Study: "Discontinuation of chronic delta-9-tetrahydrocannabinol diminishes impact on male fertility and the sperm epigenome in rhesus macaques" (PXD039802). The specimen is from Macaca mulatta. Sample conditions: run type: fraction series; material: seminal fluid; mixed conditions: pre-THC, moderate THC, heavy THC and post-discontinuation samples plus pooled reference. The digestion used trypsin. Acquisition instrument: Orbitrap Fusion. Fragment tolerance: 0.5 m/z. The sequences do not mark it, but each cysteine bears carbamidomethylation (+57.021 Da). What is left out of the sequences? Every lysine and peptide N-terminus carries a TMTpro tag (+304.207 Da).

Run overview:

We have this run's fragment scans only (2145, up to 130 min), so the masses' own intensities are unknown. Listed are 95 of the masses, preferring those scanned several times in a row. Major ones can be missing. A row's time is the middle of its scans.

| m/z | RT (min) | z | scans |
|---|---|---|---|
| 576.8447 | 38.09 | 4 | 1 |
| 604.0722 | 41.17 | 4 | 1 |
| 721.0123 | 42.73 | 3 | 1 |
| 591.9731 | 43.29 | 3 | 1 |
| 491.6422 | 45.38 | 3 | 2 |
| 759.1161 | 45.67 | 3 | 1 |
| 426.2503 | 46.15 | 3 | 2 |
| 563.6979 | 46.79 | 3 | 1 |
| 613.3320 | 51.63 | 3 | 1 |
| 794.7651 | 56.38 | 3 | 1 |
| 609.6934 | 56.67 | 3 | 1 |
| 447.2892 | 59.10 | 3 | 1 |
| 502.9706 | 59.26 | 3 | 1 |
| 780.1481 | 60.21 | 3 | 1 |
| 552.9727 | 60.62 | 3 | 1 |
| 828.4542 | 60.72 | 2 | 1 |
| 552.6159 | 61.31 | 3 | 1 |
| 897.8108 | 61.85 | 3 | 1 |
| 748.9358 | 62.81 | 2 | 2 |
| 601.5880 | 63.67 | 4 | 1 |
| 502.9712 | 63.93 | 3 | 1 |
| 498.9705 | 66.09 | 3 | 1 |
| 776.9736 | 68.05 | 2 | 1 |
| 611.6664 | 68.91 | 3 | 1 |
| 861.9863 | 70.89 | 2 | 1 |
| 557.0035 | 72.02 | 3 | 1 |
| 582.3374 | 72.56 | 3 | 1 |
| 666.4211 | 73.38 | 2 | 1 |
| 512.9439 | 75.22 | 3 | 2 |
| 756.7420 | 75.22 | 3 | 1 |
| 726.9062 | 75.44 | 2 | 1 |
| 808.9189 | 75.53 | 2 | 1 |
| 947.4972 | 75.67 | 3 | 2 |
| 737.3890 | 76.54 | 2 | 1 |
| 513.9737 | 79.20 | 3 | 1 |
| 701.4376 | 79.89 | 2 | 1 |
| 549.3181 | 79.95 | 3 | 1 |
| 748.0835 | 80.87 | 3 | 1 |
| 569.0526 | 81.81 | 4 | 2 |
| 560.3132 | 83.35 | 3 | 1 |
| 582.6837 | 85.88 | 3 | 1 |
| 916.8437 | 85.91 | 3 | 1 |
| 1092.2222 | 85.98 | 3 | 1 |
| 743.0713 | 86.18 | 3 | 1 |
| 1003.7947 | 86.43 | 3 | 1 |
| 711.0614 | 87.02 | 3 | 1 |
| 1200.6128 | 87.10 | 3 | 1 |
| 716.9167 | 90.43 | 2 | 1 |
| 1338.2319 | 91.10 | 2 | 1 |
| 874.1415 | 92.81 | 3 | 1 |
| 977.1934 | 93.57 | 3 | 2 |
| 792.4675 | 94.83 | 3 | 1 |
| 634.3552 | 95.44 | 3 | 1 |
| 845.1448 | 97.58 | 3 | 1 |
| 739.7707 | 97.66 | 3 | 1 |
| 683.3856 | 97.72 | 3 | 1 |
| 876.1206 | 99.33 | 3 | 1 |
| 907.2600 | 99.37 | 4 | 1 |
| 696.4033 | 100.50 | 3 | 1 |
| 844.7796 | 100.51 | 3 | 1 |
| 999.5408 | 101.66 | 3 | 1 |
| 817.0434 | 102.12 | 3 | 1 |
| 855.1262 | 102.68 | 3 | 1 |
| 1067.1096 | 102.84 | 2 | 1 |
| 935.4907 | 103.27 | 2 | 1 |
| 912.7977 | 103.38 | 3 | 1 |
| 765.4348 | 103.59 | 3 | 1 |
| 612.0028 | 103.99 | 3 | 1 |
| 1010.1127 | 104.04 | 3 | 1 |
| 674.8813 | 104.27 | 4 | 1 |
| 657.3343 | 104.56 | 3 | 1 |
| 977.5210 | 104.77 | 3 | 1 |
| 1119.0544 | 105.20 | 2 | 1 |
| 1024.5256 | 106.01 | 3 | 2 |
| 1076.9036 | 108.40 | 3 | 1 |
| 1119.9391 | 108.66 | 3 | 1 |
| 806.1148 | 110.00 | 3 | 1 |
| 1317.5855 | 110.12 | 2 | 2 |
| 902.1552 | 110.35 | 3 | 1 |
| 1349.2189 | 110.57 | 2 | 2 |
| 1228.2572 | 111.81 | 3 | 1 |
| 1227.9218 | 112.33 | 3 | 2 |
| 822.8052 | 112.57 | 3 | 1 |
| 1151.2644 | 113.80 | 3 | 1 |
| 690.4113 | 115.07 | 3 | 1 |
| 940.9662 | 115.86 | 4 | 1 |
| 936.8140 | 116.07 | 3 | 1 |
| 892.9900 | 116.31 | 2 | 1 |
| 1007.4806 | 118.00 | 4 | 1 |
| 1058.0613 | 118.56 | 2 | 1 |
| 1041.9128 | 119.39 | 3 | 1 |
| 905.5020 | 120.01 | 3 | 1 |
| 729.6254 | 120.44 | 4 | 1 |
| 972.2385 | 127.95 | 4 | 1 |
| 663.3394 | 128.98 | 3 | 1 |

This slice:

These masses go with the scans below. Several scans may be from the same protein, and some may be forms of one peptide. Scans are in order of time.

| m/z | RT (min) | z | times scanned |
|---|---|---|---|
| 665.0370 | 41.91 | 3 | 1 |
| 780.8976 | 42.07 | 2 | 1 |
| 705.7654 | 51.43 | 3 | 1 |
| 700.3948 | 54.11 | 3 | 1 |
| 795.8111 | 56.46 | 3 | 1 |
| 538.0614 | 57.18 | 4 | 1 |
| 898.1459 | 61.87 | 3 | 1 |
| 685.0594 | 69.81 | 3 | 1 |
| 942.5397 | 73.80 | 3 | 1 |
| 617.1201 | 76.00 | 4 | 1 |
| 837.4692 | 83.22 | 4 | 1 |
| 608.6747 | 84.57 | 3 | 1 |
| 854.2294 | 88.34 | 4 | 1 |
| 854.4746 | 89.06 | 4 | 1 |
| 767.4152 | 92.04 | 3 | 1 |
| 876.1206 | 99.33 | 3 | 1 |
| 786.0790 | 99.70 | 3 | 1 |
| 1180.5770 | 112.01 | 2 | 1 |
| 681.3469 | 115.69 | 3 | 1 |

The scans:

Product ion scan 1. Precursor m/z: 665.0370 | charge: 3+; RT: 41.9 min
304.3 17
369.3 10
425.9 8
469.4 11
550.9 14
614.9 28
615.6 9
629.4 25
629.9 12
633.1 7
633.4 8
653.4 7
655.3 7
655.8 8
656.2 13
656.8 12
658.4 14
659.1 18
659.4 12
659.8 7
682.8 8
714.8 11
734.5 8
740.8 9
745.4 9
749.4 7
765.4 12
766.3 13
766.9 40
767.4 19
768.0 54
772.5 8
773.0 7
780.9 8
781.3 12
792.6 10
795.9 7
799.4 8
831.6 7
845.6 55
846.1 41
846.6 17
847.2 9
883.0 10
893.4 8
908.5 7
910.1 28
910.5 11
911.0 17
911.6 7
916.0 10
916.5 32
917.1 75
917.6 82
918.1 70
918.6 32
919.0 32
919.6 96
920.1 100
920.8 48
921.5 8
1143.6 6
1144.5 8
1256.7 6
Candidates:
* KISYQSSSAEER [very high]
Assigned peaks:
304.3,y(2)
369.3,b(1)²⁺
425.9,b(2)²⁺
469.4,b(3)²⁺
550.9,b(4)²⁺
614.9,b(5)²⁺
658.4,b(6)²⁺
745.4,b(8)²⁺
765.4,y(7)
781.3,b(9)²⁺
845.6,b(10)²⁺
893.4,y(8)
910.1,b(11)²⁺
919.6,b(3)-H2O
1143.6,y(10)
1256.7,y(11)

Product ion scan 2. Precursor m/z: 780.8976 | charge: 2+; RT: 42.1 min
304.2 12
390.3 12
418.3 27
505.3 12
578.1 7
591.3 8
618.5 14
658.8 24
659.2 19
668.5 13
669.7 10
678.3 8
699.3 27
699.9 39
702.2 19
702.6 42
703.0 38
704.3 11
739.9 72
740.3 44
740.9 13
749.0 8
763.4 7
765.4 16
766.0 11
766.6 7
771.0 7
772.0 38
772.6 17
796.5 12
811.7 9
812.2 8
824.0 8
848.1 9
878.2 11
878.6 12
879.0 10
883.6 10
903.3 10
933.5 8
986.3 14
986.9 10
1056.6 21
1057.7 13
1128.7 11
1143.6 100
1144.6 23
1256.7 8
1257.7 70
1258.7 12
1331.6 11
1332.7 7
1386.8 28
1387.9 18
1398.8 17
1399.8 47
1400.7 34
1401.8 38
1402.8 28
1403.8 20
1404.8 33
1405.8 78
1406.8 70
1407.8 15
Relative to scan 1, the neutral mass is about 432.31 Da lighter. Shared peaks include that scan's y(2), y(7) and y(10).
Candidates:
* ISYQSSSAEER [very high]
Assigned peaks:
304.2,y(2)
390.3,a(1)
418.3,b(1)
505.3,b(2)
591.3,y(5)
668.5,b(3)
678.3,y(6)
765.4,y(7)
772.0,precursor-H2O²⁺
796.5,b(4)
883.6,b(5)
1056.6,y(9)
1128.7,b(8)
1143.6,y(10)
1144.6,y(10) 13C
1257.7,b(9)
1258.7,b(9) 13C
1386.8,b(10)
1387.9,b(10) 13C

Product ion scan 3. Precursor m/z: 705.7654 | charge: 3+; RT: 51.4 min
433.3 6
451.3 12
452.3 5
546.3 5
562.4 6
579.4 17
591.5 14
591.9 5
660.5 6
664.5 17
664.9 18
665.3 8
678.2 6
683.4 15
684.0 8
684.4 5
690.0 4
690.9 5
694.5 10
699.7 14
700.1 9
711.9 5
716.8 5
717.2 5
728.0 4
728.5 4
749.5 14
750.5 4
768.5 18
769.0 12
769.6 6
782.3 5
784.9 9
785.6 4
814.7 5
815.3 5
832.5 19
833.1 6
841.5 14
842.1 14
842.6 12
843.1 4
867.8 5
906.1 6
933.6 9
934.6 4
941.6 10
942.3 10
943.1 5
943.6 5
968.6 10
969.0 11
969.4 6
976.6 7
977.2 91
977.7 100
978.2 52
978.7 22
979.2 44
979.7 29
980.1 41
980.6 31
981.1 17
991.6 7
Candidates:
* QLNSGEKGIQK at M+1 [very high]
Assigned peaks:
451.3,y(1)
452.3,y(1) 13C
546.3,b(2)
562.4,y(2)-NH3
579.4,y(2)
591.5,y(5)²⁺
660.5,b(3)
683.4,b(7)²⁺
699.7,precursor-H2O³⁺
711.9,b(8)²⁺
728.0,y(8)²⁺
749.5,y(4)
750.5,y(4) 13C
768.5,b(9)²⁺
784.9,y(9)²⁺
832.5,b(10)²⁺ or y(10)-H2O²⁺
841.5,y(10)²⁺
933.6,b(6)
934.6,b(6) 13C

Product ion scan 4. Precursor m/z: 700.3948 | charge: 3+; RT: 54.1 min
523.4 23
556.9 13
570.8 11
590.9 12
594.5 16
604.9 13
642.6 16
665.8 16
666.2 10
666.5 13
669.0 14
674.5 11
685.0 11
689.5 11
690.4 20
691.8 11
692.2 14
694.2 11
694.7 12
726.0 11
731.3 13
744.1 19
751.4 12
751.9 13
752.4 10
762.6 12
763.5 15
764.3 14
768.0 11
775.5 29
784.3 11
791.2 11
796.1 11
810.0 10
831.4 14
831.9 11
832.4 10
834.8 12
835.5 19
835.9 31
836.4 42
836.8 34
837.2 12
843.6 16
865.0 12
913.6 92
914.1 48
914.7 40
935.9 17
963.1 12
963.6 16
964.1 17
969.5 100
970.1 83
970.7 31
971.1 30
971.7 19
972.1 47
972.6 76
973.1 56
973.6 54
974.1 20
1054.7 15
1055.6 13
Candidates:
* NKGHYQNVFEVR [high]
Assigned peaks:
669.0,b(6)²⁺
726.0,b(7)²⁺
763.5,y(6)
775.5,b(8)²⁺
913.6,b(10)²⁺
963.1,b(11)²⁺
1054.7,y(8)
1055.6,y(8) 13C

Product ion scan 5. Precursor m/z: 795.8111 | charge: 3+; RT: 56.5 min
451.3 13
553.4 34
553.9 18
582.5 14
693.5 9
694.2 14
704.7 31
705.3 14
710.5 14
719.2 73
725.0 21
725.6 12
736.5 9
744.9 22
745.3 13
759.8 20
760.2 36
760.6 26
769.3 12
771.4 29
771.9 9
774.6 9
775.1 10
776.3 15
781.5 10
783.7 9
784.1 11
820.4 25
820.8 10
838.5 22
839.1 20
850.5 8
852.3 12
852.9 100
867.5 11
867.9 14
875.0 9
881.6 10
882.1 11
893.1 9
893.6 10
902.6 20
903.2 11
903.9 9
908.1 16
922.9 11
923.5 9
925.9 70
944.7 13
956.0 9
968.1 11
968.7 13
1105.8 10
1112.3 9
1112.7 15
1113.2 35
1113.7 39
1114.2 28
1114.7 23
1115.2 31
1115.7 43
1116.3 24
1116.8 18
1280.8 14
Candidates:
* RKPDTIEVQQMK [high]
Assigned peaks:
451.3,y(1)
553.4,b(4)²⁺
582.5,y(2)
710.5,y(3)
725.0,b(7)²⁺
774.6,b(8)²⁺
838.5,y(4)
893.6,b(2)
902.6,b(10)²⁺
968.1,b(11)²⁺
1105.8,b(4)
1280.8,y(8)

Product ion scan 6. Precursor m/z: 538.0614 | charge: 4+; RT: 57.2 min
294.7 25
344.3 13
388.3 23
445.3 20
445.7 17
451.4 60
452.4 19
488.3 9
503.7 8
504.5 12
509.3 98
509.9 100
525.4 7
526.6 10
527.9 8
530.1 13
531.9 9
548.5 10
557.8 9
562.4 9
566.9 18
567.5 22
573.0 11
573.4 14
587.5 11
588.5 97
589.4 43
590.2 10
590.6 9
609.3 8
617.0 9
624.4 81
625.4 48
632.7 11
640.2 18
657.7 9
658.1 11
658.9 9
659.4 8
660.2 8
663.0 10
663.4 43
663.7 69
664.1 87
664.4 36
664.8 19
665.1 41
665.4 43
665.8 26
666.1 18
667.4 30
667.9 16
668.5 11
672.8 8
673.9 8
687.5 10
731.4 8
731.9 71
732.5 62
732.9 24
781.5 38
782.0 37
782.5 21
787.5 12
Candidates:
* FGDYNKEVHK [high]
Assigned peaks:
451.4,y(1)
509.3,b(2)
588.5,y(2)
589.4,y(2) 13C
624.4,b(3)
667.4,b(6)²⁺
687.5,y(3)
731.9,b(7)²⁺
781.5,b(8)²⁺
787.5,b(4)

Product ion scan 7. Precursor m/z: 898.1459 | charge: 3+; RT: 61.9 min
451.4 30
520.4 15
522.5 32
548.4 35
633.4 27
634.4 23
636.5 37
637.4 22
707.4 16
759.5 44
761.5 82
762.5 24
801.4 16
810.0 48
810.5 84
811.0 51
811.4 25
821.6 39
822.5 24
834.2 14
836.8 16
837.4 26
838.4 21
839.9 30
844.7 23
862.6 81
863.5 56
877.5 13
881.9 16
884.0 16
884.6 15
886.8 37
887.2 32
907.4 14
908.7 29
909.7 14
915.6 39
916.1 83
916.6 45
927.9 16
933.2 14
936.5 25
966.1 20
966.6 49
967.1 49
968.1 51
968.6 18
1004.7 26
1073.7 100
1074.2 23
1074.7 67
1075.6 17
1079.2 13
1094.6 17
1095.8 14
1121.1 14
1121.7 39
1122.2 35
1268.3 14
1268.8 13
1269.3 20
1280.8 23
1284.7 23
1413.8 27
Candidates:
* SQIQTPNPNQGQWSGQNAK at M+1 [very low]
* SQIQTPN(+0.98)PNQGQWSGQNAK [very low]
* SQIQTPNPNQ(+0.98)GQWSGQNAK [very low]
* SQIQTPNPN(+0.98)QGQWSGQNAK [very low]
Assigned peaks for the leading candidate:
451.4,y(1)
520.4,b(2)
522.5,y(2)
633.4,b(3)
636.5,y(3)
761.5,b(4) or y(11)²⁺
810.0,y(12)²⁺
821.6,y(5)
822.5,y(5) 13C
862.6,b(5)
863.5,b(5) 13C
908.7,y(6)
909.7,y(6) 13C
915.6,y(14)²⁺
966.1,y(15)²⁺
1073.7,b(7)
1094.6,y(7)
1095.8,y(7) 13C
1121.1,b(18)²⁺
1284.7,b(9)

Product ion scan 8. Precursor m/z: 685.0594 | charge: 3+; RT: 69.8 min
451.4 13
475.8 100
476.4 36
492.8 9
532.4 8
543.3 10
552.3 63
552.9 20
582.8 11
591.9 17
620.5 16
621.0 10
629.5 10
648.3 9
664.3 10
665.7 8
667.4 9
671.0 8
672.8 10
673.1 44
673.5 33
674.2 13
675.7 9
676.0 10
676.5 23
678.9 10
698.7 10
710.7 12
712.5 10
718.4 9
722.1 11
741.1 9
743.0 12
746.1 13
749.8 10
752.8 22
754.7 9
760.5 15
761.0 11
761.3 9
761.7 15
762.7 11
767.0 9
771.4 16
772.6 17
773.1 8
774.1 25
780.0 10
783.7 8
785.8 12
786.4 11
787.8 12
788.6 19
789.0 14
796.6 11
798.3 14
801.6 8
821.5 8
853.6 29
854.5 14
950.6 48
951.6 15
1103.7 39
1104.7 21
Candidates:
* VGAPATGSGTPGPFTK [very high]
Assigned peaks:
451.4,y(1)
475.8,y(6)²⁺
532.4,b(3)
552.3,b(10)²⁺ or y(2)
629.5,b(4)
761.7,y(13)²⁺
796.6,y(4)
801.6,b(6)
853.6,y(5)
854.5,y(5) 13C
950.6,y(6)
951.6,y(6) 13C
1103.7,b(10)
1104.7,b(10) 13C

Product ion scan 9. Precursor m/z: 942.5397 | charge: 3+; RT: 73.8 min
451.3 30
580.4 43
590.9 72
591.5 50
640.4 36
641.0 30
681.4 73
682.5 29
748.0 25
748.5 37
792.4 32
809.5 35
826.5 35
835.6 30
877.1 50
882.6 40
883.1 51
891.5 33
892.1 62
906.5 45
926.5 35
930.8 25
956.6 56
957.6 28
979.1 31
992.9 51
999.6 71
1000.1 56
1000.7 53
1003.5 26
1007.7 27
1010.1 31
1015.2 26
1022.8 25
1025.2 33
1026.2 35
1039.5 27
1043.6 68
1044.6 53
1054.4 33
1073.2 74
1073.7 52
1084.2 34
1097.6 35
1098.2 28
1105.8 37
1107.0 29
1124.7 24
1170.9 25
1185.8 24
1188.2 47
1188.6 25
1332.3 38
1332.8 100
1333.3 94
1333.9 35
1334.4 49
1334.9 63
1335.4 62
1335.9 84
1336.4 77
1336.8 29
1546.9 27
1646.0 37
Candidates:
* SIQKDVSQSSLSFQTEK at M+1 [low]
* SIQKDVSQ(+0.98)SSLSFQTEK [very low]
* SIQ(+0.98)KDVSQSSLSFQTEK [very low]
Assigned peaks for the leading candidate:
451.3,y(1)
580.4,y(2)
590.9,b(5)²⁺
640.4,b(6)²⁺
681.4,y(3)
682.5,y(3) 13C
748.0,b(8)²⁺
809.5,y(4)
891.5,b(11)²⁺
956.6,y(5)
957.6,y(5) 13C
1043.6,y(6)
1044.6,y(6) 13C

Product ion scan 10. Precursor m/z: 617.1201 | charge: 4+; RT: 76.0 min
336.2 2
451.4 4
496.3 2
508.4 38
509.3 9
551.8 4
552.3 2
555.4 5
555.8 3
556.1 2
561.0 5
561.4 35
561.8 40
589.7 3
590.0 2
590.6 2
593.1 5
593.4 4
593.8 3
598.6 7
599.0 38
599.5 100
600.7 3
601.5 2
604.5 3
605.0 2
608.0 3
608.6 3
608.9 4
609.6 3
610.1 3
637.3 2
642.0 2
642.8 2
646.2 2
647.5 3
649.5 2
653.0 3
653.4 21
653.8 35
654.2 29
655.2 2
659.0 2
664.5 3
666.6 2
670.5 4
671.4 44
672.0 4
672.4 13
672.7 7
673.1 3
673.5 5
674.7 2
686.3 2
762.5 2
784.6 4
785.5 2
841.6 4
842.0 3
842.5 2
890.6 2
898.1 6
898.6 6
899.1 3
Candidates:
* GSISIQTEEKIYGK [very high]
Assigned peaks:
451.4,y(1)
508.4,y(2)
509.3,y(2) 13C
653.4,y(3)-H2O
654.2,y(3)-NH3
655.2,y(3)-NH3 13C
671.4,y(3)
762.5,b(5)
784.6,y(4)
785.5,y(4) 13C
890.6,b(6)

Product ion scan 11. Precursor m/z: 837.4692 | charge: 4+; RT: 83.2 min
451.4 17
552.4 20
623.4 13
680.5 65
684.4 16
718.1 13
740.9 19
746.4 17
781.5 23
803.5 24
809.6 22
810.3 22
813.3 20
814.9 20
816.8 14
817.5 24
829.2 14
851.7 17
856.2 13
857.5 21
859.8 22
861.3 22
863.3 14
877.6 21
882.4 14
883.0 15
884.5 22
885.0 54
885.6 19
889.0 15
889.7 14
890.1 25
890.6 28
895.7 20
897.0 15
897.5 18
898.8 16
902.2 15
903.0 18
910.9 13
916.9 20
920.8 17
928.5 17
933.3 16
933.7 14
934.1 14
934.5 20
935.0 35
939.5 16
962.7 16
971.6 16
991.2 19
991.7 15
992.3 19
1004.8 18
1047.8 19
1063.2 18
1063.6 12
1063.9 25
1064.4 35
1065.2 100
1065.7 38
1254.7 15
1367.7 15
Candidates:
* DIFTTQNELLVYNKNQHQTK [very high]
Assigned peaks:
451.4,y(1)
552.4,y(2)
680.5,y(3) or b(3)
740.9,b(10)²⁺
781.5,b(4)
803.5,y(8)²⁺
817.5,y(4)
882.4,b(5)
885.0,y(9)²⁺
890.1,y(17)³⁺ or b(17)³⁺
928.5,b(13)²⁺ or y(5)-NH3
935.0,y(10)²⁺
991.2,y(11)²⁺
1047.8,y(12)²⁺

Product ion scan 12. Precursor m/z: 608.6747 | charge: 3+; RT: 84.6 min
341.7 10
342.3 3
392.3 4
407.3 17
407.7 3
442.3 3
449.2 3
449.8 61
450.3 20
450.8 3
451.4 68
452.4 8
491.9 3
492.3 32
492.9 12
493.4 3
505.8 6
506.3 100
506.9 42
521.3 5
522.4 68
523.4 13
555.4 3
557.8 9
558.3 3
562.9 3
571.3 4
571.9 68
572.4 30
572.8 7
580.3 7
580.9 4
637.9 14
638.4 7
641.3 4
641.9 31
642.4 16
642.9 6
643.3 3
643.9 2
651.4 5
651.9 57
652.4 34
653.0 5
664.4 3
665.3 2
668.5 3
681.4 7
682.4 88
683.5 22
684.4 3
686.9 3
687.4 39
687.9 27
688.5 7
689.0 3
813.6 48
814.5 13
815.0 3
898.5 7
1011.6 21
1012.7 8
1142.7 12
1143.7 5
Candidates:
* HILDDIMCAK [very high]
Assigned peaks:
341.7,y(3)²⁺
392.3,b(4)²⁺
407.3,y(4)²⁺
442.3,b(1)
449.8,b(5)²⁺
451.4,y(1)
452.4,y(1) 13C
506.3,b(6)²⁺
521.3,y(6)²⁺
522.4,y(2)
523.4,y(2) 13C
555.4,b(2)
571.9,b(7)²⁺
651.9,b(8)²⁺
664.4,y(3)-H2O
668.5,b(3)
682.4,y(3)
683.5,y(3) 13C
687.4,b(9)²⁺
813.6,y(4)
814.5,y(4) 13C
898.5,b(5)
1011.6,b(6)
1012.7,b(6) 13C
1142.7,b(7)
1143.7,b(7) 13C

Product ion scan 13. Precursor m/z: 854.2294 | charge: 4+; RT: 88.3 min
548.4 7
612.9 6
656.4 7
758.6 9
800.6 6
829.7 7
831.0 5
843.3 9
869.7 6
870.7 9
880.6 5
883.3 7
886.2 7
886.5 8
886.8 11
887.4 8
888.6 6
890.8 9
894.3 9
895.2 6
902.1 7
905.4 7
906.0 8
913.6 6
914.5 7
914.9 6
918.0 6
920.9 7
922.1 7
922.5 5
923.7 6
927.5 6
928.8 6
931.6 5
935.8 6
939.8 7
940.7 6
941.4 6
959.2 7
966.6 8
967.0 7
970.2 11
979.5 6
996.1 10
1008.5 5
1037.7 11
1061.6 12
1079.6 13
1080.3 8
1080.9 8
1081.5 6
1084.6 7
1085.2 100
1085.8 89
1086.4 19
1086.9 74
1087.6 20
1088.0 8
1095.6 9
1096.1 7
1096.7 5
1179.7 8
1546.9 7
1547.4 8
Candidates:
* SKAEAESLYQSKYEELQITAGR [very high]
Assigned peaks:
548.4,b(5)²⁺
612.9,b(6)²⁺
656.4,b(7)²⁺
758.6,y(7)
843.3,b(14)³⁺
887.4,y(8)
888.6,y(8) 13C
902.1,b(11)²⁺
1061.6,b(20)³⁺
1080.9,b(21)³⁺
1095.6,b(5) or y(16)²⁺
1179.7,y(10)
1547.4,b(19)-H2O²⁺

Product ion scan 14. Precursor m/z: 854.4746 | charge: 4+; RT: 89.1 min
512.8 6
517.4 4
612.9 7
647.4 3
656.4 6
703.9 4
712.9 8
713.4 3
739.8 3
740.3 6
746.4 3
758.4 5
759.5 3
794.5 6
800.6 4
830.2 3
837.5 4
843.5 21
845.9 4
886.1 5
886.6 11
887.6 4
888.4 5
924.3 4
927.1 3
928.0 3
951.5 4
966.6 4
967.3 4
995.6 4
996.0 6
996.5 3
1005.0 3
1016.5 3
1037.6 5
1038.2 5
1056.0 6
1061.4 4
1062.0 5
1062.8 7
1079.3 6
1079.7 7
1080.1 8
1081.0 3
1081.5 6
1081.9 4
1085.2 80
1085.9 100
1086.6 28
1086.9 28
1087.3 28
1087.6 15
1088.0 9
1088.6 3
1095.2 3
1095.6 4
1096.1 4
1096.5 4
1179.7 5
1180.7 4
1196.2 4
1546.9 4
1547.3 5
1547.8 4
Candidates:
* SKAEAESLYQSKYEELQITAGR at M+1 [low]
* SKAEAESLYQ(+0.98)SKYEELQITAGR [low]
* SKAEAESLYQSKYEELQ(+0.98)ITAGR [very low]
Assigned peaks for the leading candidate:
517.4,y(5)
758.4,y(7)
759.5,y(7) 13C
843.5,b(14)³⁺
886.6,b(15)³⁺
995.6,y(14)²⁺
1016.5,y(9)
1086.6,y(16)-H2O²⁺
1179.7,y(10)
1180.7,y(10) 13C

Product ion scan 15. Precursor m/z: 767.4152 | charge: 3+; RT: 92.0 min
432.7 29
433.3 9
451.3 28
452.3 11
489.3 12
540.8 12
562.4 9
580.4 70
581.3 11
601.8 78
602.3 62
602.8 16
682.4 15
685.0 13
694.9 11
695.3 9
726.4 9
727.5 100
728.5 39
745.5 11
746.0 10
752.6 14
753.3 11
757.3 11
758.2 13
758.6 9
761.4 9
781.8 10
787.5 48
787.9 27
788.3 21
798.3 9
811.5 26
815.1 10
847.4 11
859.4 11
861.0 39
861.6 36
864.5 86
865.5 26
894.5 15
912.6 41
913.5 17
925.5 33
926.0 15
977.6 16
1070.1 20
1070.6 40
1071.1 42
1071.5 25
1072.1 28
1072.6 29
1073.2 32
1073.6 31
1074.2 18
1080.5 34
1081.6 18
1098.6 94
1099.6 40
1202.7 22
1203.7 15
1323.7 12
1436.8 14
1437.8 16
Candidates:
* FTEETWPQIHFEK [very high]
Assigned peaks:
432.7,y(4)²⁺
451.3,y(1)
489.3,y(5)²⁺
562.4,y(2)-H2O
580.4,y(2)
581.3,y(2) 13C
601.8,y(7)²⁺
682.4,b(3)
694.9,y(8)²⁺
727.5,y(3)
728.5,y(3) 13C
745.5,y(9)²⁺
761.4,precursor-H2O³⁺
787.5,b(10)²⁺
811.5,b(4)
861.0,b(11)²⁺
864.5,y(4)
865.5,y(4) 13C
894.5,b(5)-H2O
912.6,b(5)
913.5,b(5) 13C
925.5,b(12)²⁺ or y(12)²⁺
977.6,y(5)
1080.5,b(6)-H2O
1081.6,b(6)-H2O 13C
1098.6,b(6)
1099.6,b(6) 13C
1202.7,y(7)
1203.7,y(7) 13C
1323.7,b(8)
1436.8,b(9)
1437.8,b(9) 13C

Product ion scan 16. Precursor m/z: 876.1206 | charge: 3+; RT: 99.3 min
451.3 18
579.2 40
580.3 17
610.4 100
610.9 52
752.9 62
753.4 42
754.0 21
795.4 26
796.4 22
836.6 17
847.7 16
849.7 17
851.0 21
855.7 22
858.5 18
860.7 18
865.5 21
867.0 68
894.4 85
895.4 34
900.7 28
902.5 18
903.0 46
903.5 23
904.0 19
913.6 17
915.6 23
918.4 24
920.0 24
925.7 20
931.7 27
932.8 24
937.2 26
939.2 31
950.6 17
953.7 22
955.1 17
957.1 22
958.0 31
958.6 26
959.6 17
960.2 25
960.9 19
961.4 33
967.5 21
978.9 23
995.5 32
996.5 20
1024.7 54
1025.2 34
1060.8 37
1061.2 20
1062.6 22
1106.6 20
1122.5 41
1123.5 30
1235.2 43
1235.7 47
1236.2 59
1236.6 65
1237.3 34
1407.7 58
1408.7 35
Candidates:
* KYGFDGLDLDWEYPGSR [very high]
Assigned peaks:
579.2,y(5)
580.3,y(5) 13C
610.4,b(5)²⁺ or y(10)-H2O²⁺
752.9,b(8)²⁺
867.0,b(10)²⁺
894.4,y(7)
895.4,y(7) 13C
900.7,b(2)
960.2,b(11)²⁺
1024.7,b(12)²⁺
1122.5,y(9)
1123.5,y(9) 13C
1407.7,y(12)
1408.7,y(12) 13C

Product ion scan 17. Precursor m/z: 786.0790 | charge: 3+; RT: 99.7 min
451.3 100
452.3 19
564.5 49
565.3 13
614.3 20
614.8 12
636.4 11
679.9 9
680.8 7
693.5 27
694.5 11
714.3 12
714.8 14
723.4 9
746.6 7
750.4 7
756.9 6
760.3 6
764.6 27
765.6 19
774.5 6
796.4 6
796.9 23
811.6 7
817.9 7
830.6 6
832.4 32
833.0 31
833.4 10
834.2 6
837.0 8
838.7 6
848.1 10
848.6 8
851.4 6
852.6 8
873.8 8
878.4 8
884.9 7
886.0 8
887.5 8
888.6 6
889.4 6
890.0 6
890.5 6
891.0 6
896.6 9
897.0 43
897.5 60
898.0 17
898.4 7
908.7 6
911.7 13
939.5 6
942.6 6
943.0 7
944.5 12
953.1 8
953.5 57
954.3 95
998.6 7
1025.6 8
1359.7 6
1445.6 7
Candidates:
* M(+15.99)ALNQFSDMSFAEIK [very high]
Assigned peaks:
451.3,y(1)
564.5,y(2)
636.4,b(3)
679.9,b(9)²⁺
693.5,y(3)
694.5,y(3) 13C
714.3,b(10)-H2O²⁺
723.4,b(10)²⁺
746.6,y(4)-H2O
750.4,b(4)
764.6,y(4)
796.9,b(11)²⁺
832.4,b(12)²⁺
878.4,b(5)
897.0,b(13)²⁺
908.7,y(13)-H2O²⁺
911.7,y(5)
953.1,y(14)²⁺
998.6,y(6)
1025.6,b(6)
1445.6,b(10)

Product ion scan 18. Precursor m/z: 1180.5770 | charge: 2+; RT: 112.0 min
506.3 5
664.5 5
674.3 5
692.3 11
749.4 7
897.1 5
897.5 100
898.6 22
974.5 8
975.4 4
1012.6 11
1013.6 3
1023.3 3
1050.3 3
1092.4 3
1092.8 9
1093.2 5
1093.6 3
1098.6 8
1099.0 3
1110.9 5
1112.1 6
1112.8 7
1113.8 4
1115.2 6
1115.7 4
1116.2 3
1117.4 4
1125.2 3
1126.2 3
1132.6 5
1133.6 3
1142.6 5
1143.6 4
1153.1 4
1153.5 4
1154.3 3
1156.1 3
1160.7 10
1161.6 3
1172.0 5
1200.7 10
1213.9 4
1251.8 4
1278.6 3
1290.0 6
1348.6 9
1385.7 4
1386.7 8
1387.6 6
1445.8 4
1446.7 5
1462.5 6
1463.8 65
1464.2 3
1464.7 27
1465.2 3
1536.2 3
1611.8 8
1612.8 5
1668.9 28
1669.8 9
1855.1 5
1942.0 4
Candidates:
* NSWGPQWGMN(+0.98)GYFLIER [very high]
Assigned peaks:
506.3,b(2)
664.5,a(3)
674.3,b(3)-H2O
692.3,b(3)
749.4,b(4)
897.5,y(7)
898.6,y(7) 13C
974.5,b(6)
975.4,b(6) 13C
1012.6,y(8)
1013.6,y(8) 13C
1132.6,a(7)
1142.6,b(7)-H2O
1160.7,b(7)
1161.6,b(7) 13C
1200.7,y(10)
1348.6,b(9)
1386.7,y(11)
1387.6,y(11) 13C
1445.8,b(10)-H2O
1446.7,b(10)-NH3
1463.8,b(10)
1611.8,y(13)
1612.8,y(13) 13C
1668.9,y(14)
1669.8,y(14) 13C
1855.1,y(15)
1942.0,y(16)

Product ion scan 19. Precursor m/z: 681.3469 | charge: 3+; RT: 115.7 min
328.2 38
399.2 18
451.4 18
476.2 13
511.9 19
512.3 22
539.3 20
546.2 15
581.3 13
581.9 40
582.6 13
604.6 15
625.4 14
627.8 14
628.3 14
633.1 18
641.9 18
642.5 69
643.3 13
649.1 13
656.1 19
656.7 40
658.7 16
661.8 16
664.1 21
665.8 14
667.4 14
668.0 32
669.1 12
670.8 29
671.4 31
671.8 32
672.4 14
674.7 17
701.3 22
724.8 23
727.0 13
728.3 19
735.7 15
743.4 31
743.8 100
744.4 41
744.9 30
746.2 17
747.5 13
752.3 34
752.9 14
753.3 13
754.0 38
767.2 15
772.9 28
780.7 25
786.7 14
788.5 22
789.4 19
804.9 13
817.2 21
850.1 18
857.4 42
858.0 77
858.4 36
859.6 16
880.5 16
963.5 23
Candidates:
* NMCGLAACASYPIPLV at M+1 [high]
Assigned peaks:
328.2,y(3)
670.8,b(10)²⁺
701.3,y(6)
743.4,b(11)-H2O²⁺
752.3,b(11)²⁺
788.5,y(7)
857.4,b(13)²⁺
880.5,b(5)

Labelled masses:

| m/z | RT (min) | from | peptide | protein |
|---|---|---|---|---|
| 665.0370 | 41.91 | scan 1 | KISYQSSSAEER | SEMG2 |
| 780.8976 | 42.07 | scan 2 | ISYQSSSAEER | SEMG2 |
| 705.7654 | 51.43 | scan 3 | QLNSGEKGIQK at M+1 | SEMG2 |
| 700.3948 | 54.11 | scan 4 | NKGHYQNVFEVR | SEMG2 |
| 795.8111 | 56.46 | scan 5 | RKPDTIEVQQMK | EZR |
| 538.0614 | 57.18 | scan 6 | FGDYNKEVHK | EZR |
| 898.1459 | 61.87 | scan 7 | SQIQTPNPNQGQWSGQNAK at M+1 (only a guess) | SEMG2, if the peptide is right |
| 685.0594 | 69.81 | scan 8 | VGAPATGSGTPGPFTK | CHIT1 |
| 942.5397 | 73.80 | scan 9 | SIQKDVSQSSLSFQTEK at M+1 (modification uncertain) | SEMG2 |
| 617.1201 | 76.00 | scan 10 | GSISIQTEEKIYGK | SEMG2 |
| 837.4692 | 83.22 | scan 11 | DIFTTQNELLVYNKNQHQTK | SEMG2 |
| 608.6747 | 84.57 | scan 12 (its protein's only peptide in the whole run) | HILDDIMCAK | SPACA5 (rests on one peptide) |
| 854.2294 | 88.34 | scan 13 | SKAEAESLYQSKYEELQITAGR | KRT1 of Homo sapiens (or a close relative), a contaminant |
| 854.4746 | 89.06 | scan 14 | SKAEAESLYQSKYEELQITAGR at M+1 (modification uncertain) | KRT1 of Homo sapiens (or a close relative), a contaminant |
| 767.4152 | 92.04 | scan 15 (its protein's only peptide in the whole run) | FTEETWPQIHFEK | ENTPD3 (rests on one peptide) |
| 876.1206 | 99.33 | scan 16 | KYGFDGLDLDWEYPGSR | CHIT1 |
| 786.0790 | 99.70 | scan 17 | M(+15.99)ALNQFSDMSFAEIK | CTSH |
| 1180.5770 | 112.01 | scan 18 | NSWGPQWGMN(+0.98)GYFLIER | CTSH |
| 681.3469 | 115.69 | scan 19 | NMCGLAACASYPIPLV at M+1 | CTSH |

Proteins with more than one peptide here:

- Scans 1, 2, 3, 4, 9, 10 and 11: 7 peptides of Semenogelin-2 (SEMG2, Q95196). These scans cover residues 220-231, 256-275, 316-329, 349-360, 541-551 and 608-624 of its 706 residues. Scan 7 may belong here too.
- Scans 5 and 6: 2 peptides of Ezrin (EZR, F6QSQ3). These scans cover residues 146-155 and 307-318 of its 598 residues.
- Scans 8 and 16: 2 peptides of Chitotriosidase-1 (CHIT1, F7E1Y2). These scans cover residues 144-160 and 296-311 of its 481 residues.
- Scans 17, 18 and 19: 3 peptides of Pro-cathepsin H (CTSH, F6R7P5). These scans cover residues 77-91, 301-317 and 320-335 of its 335 residues.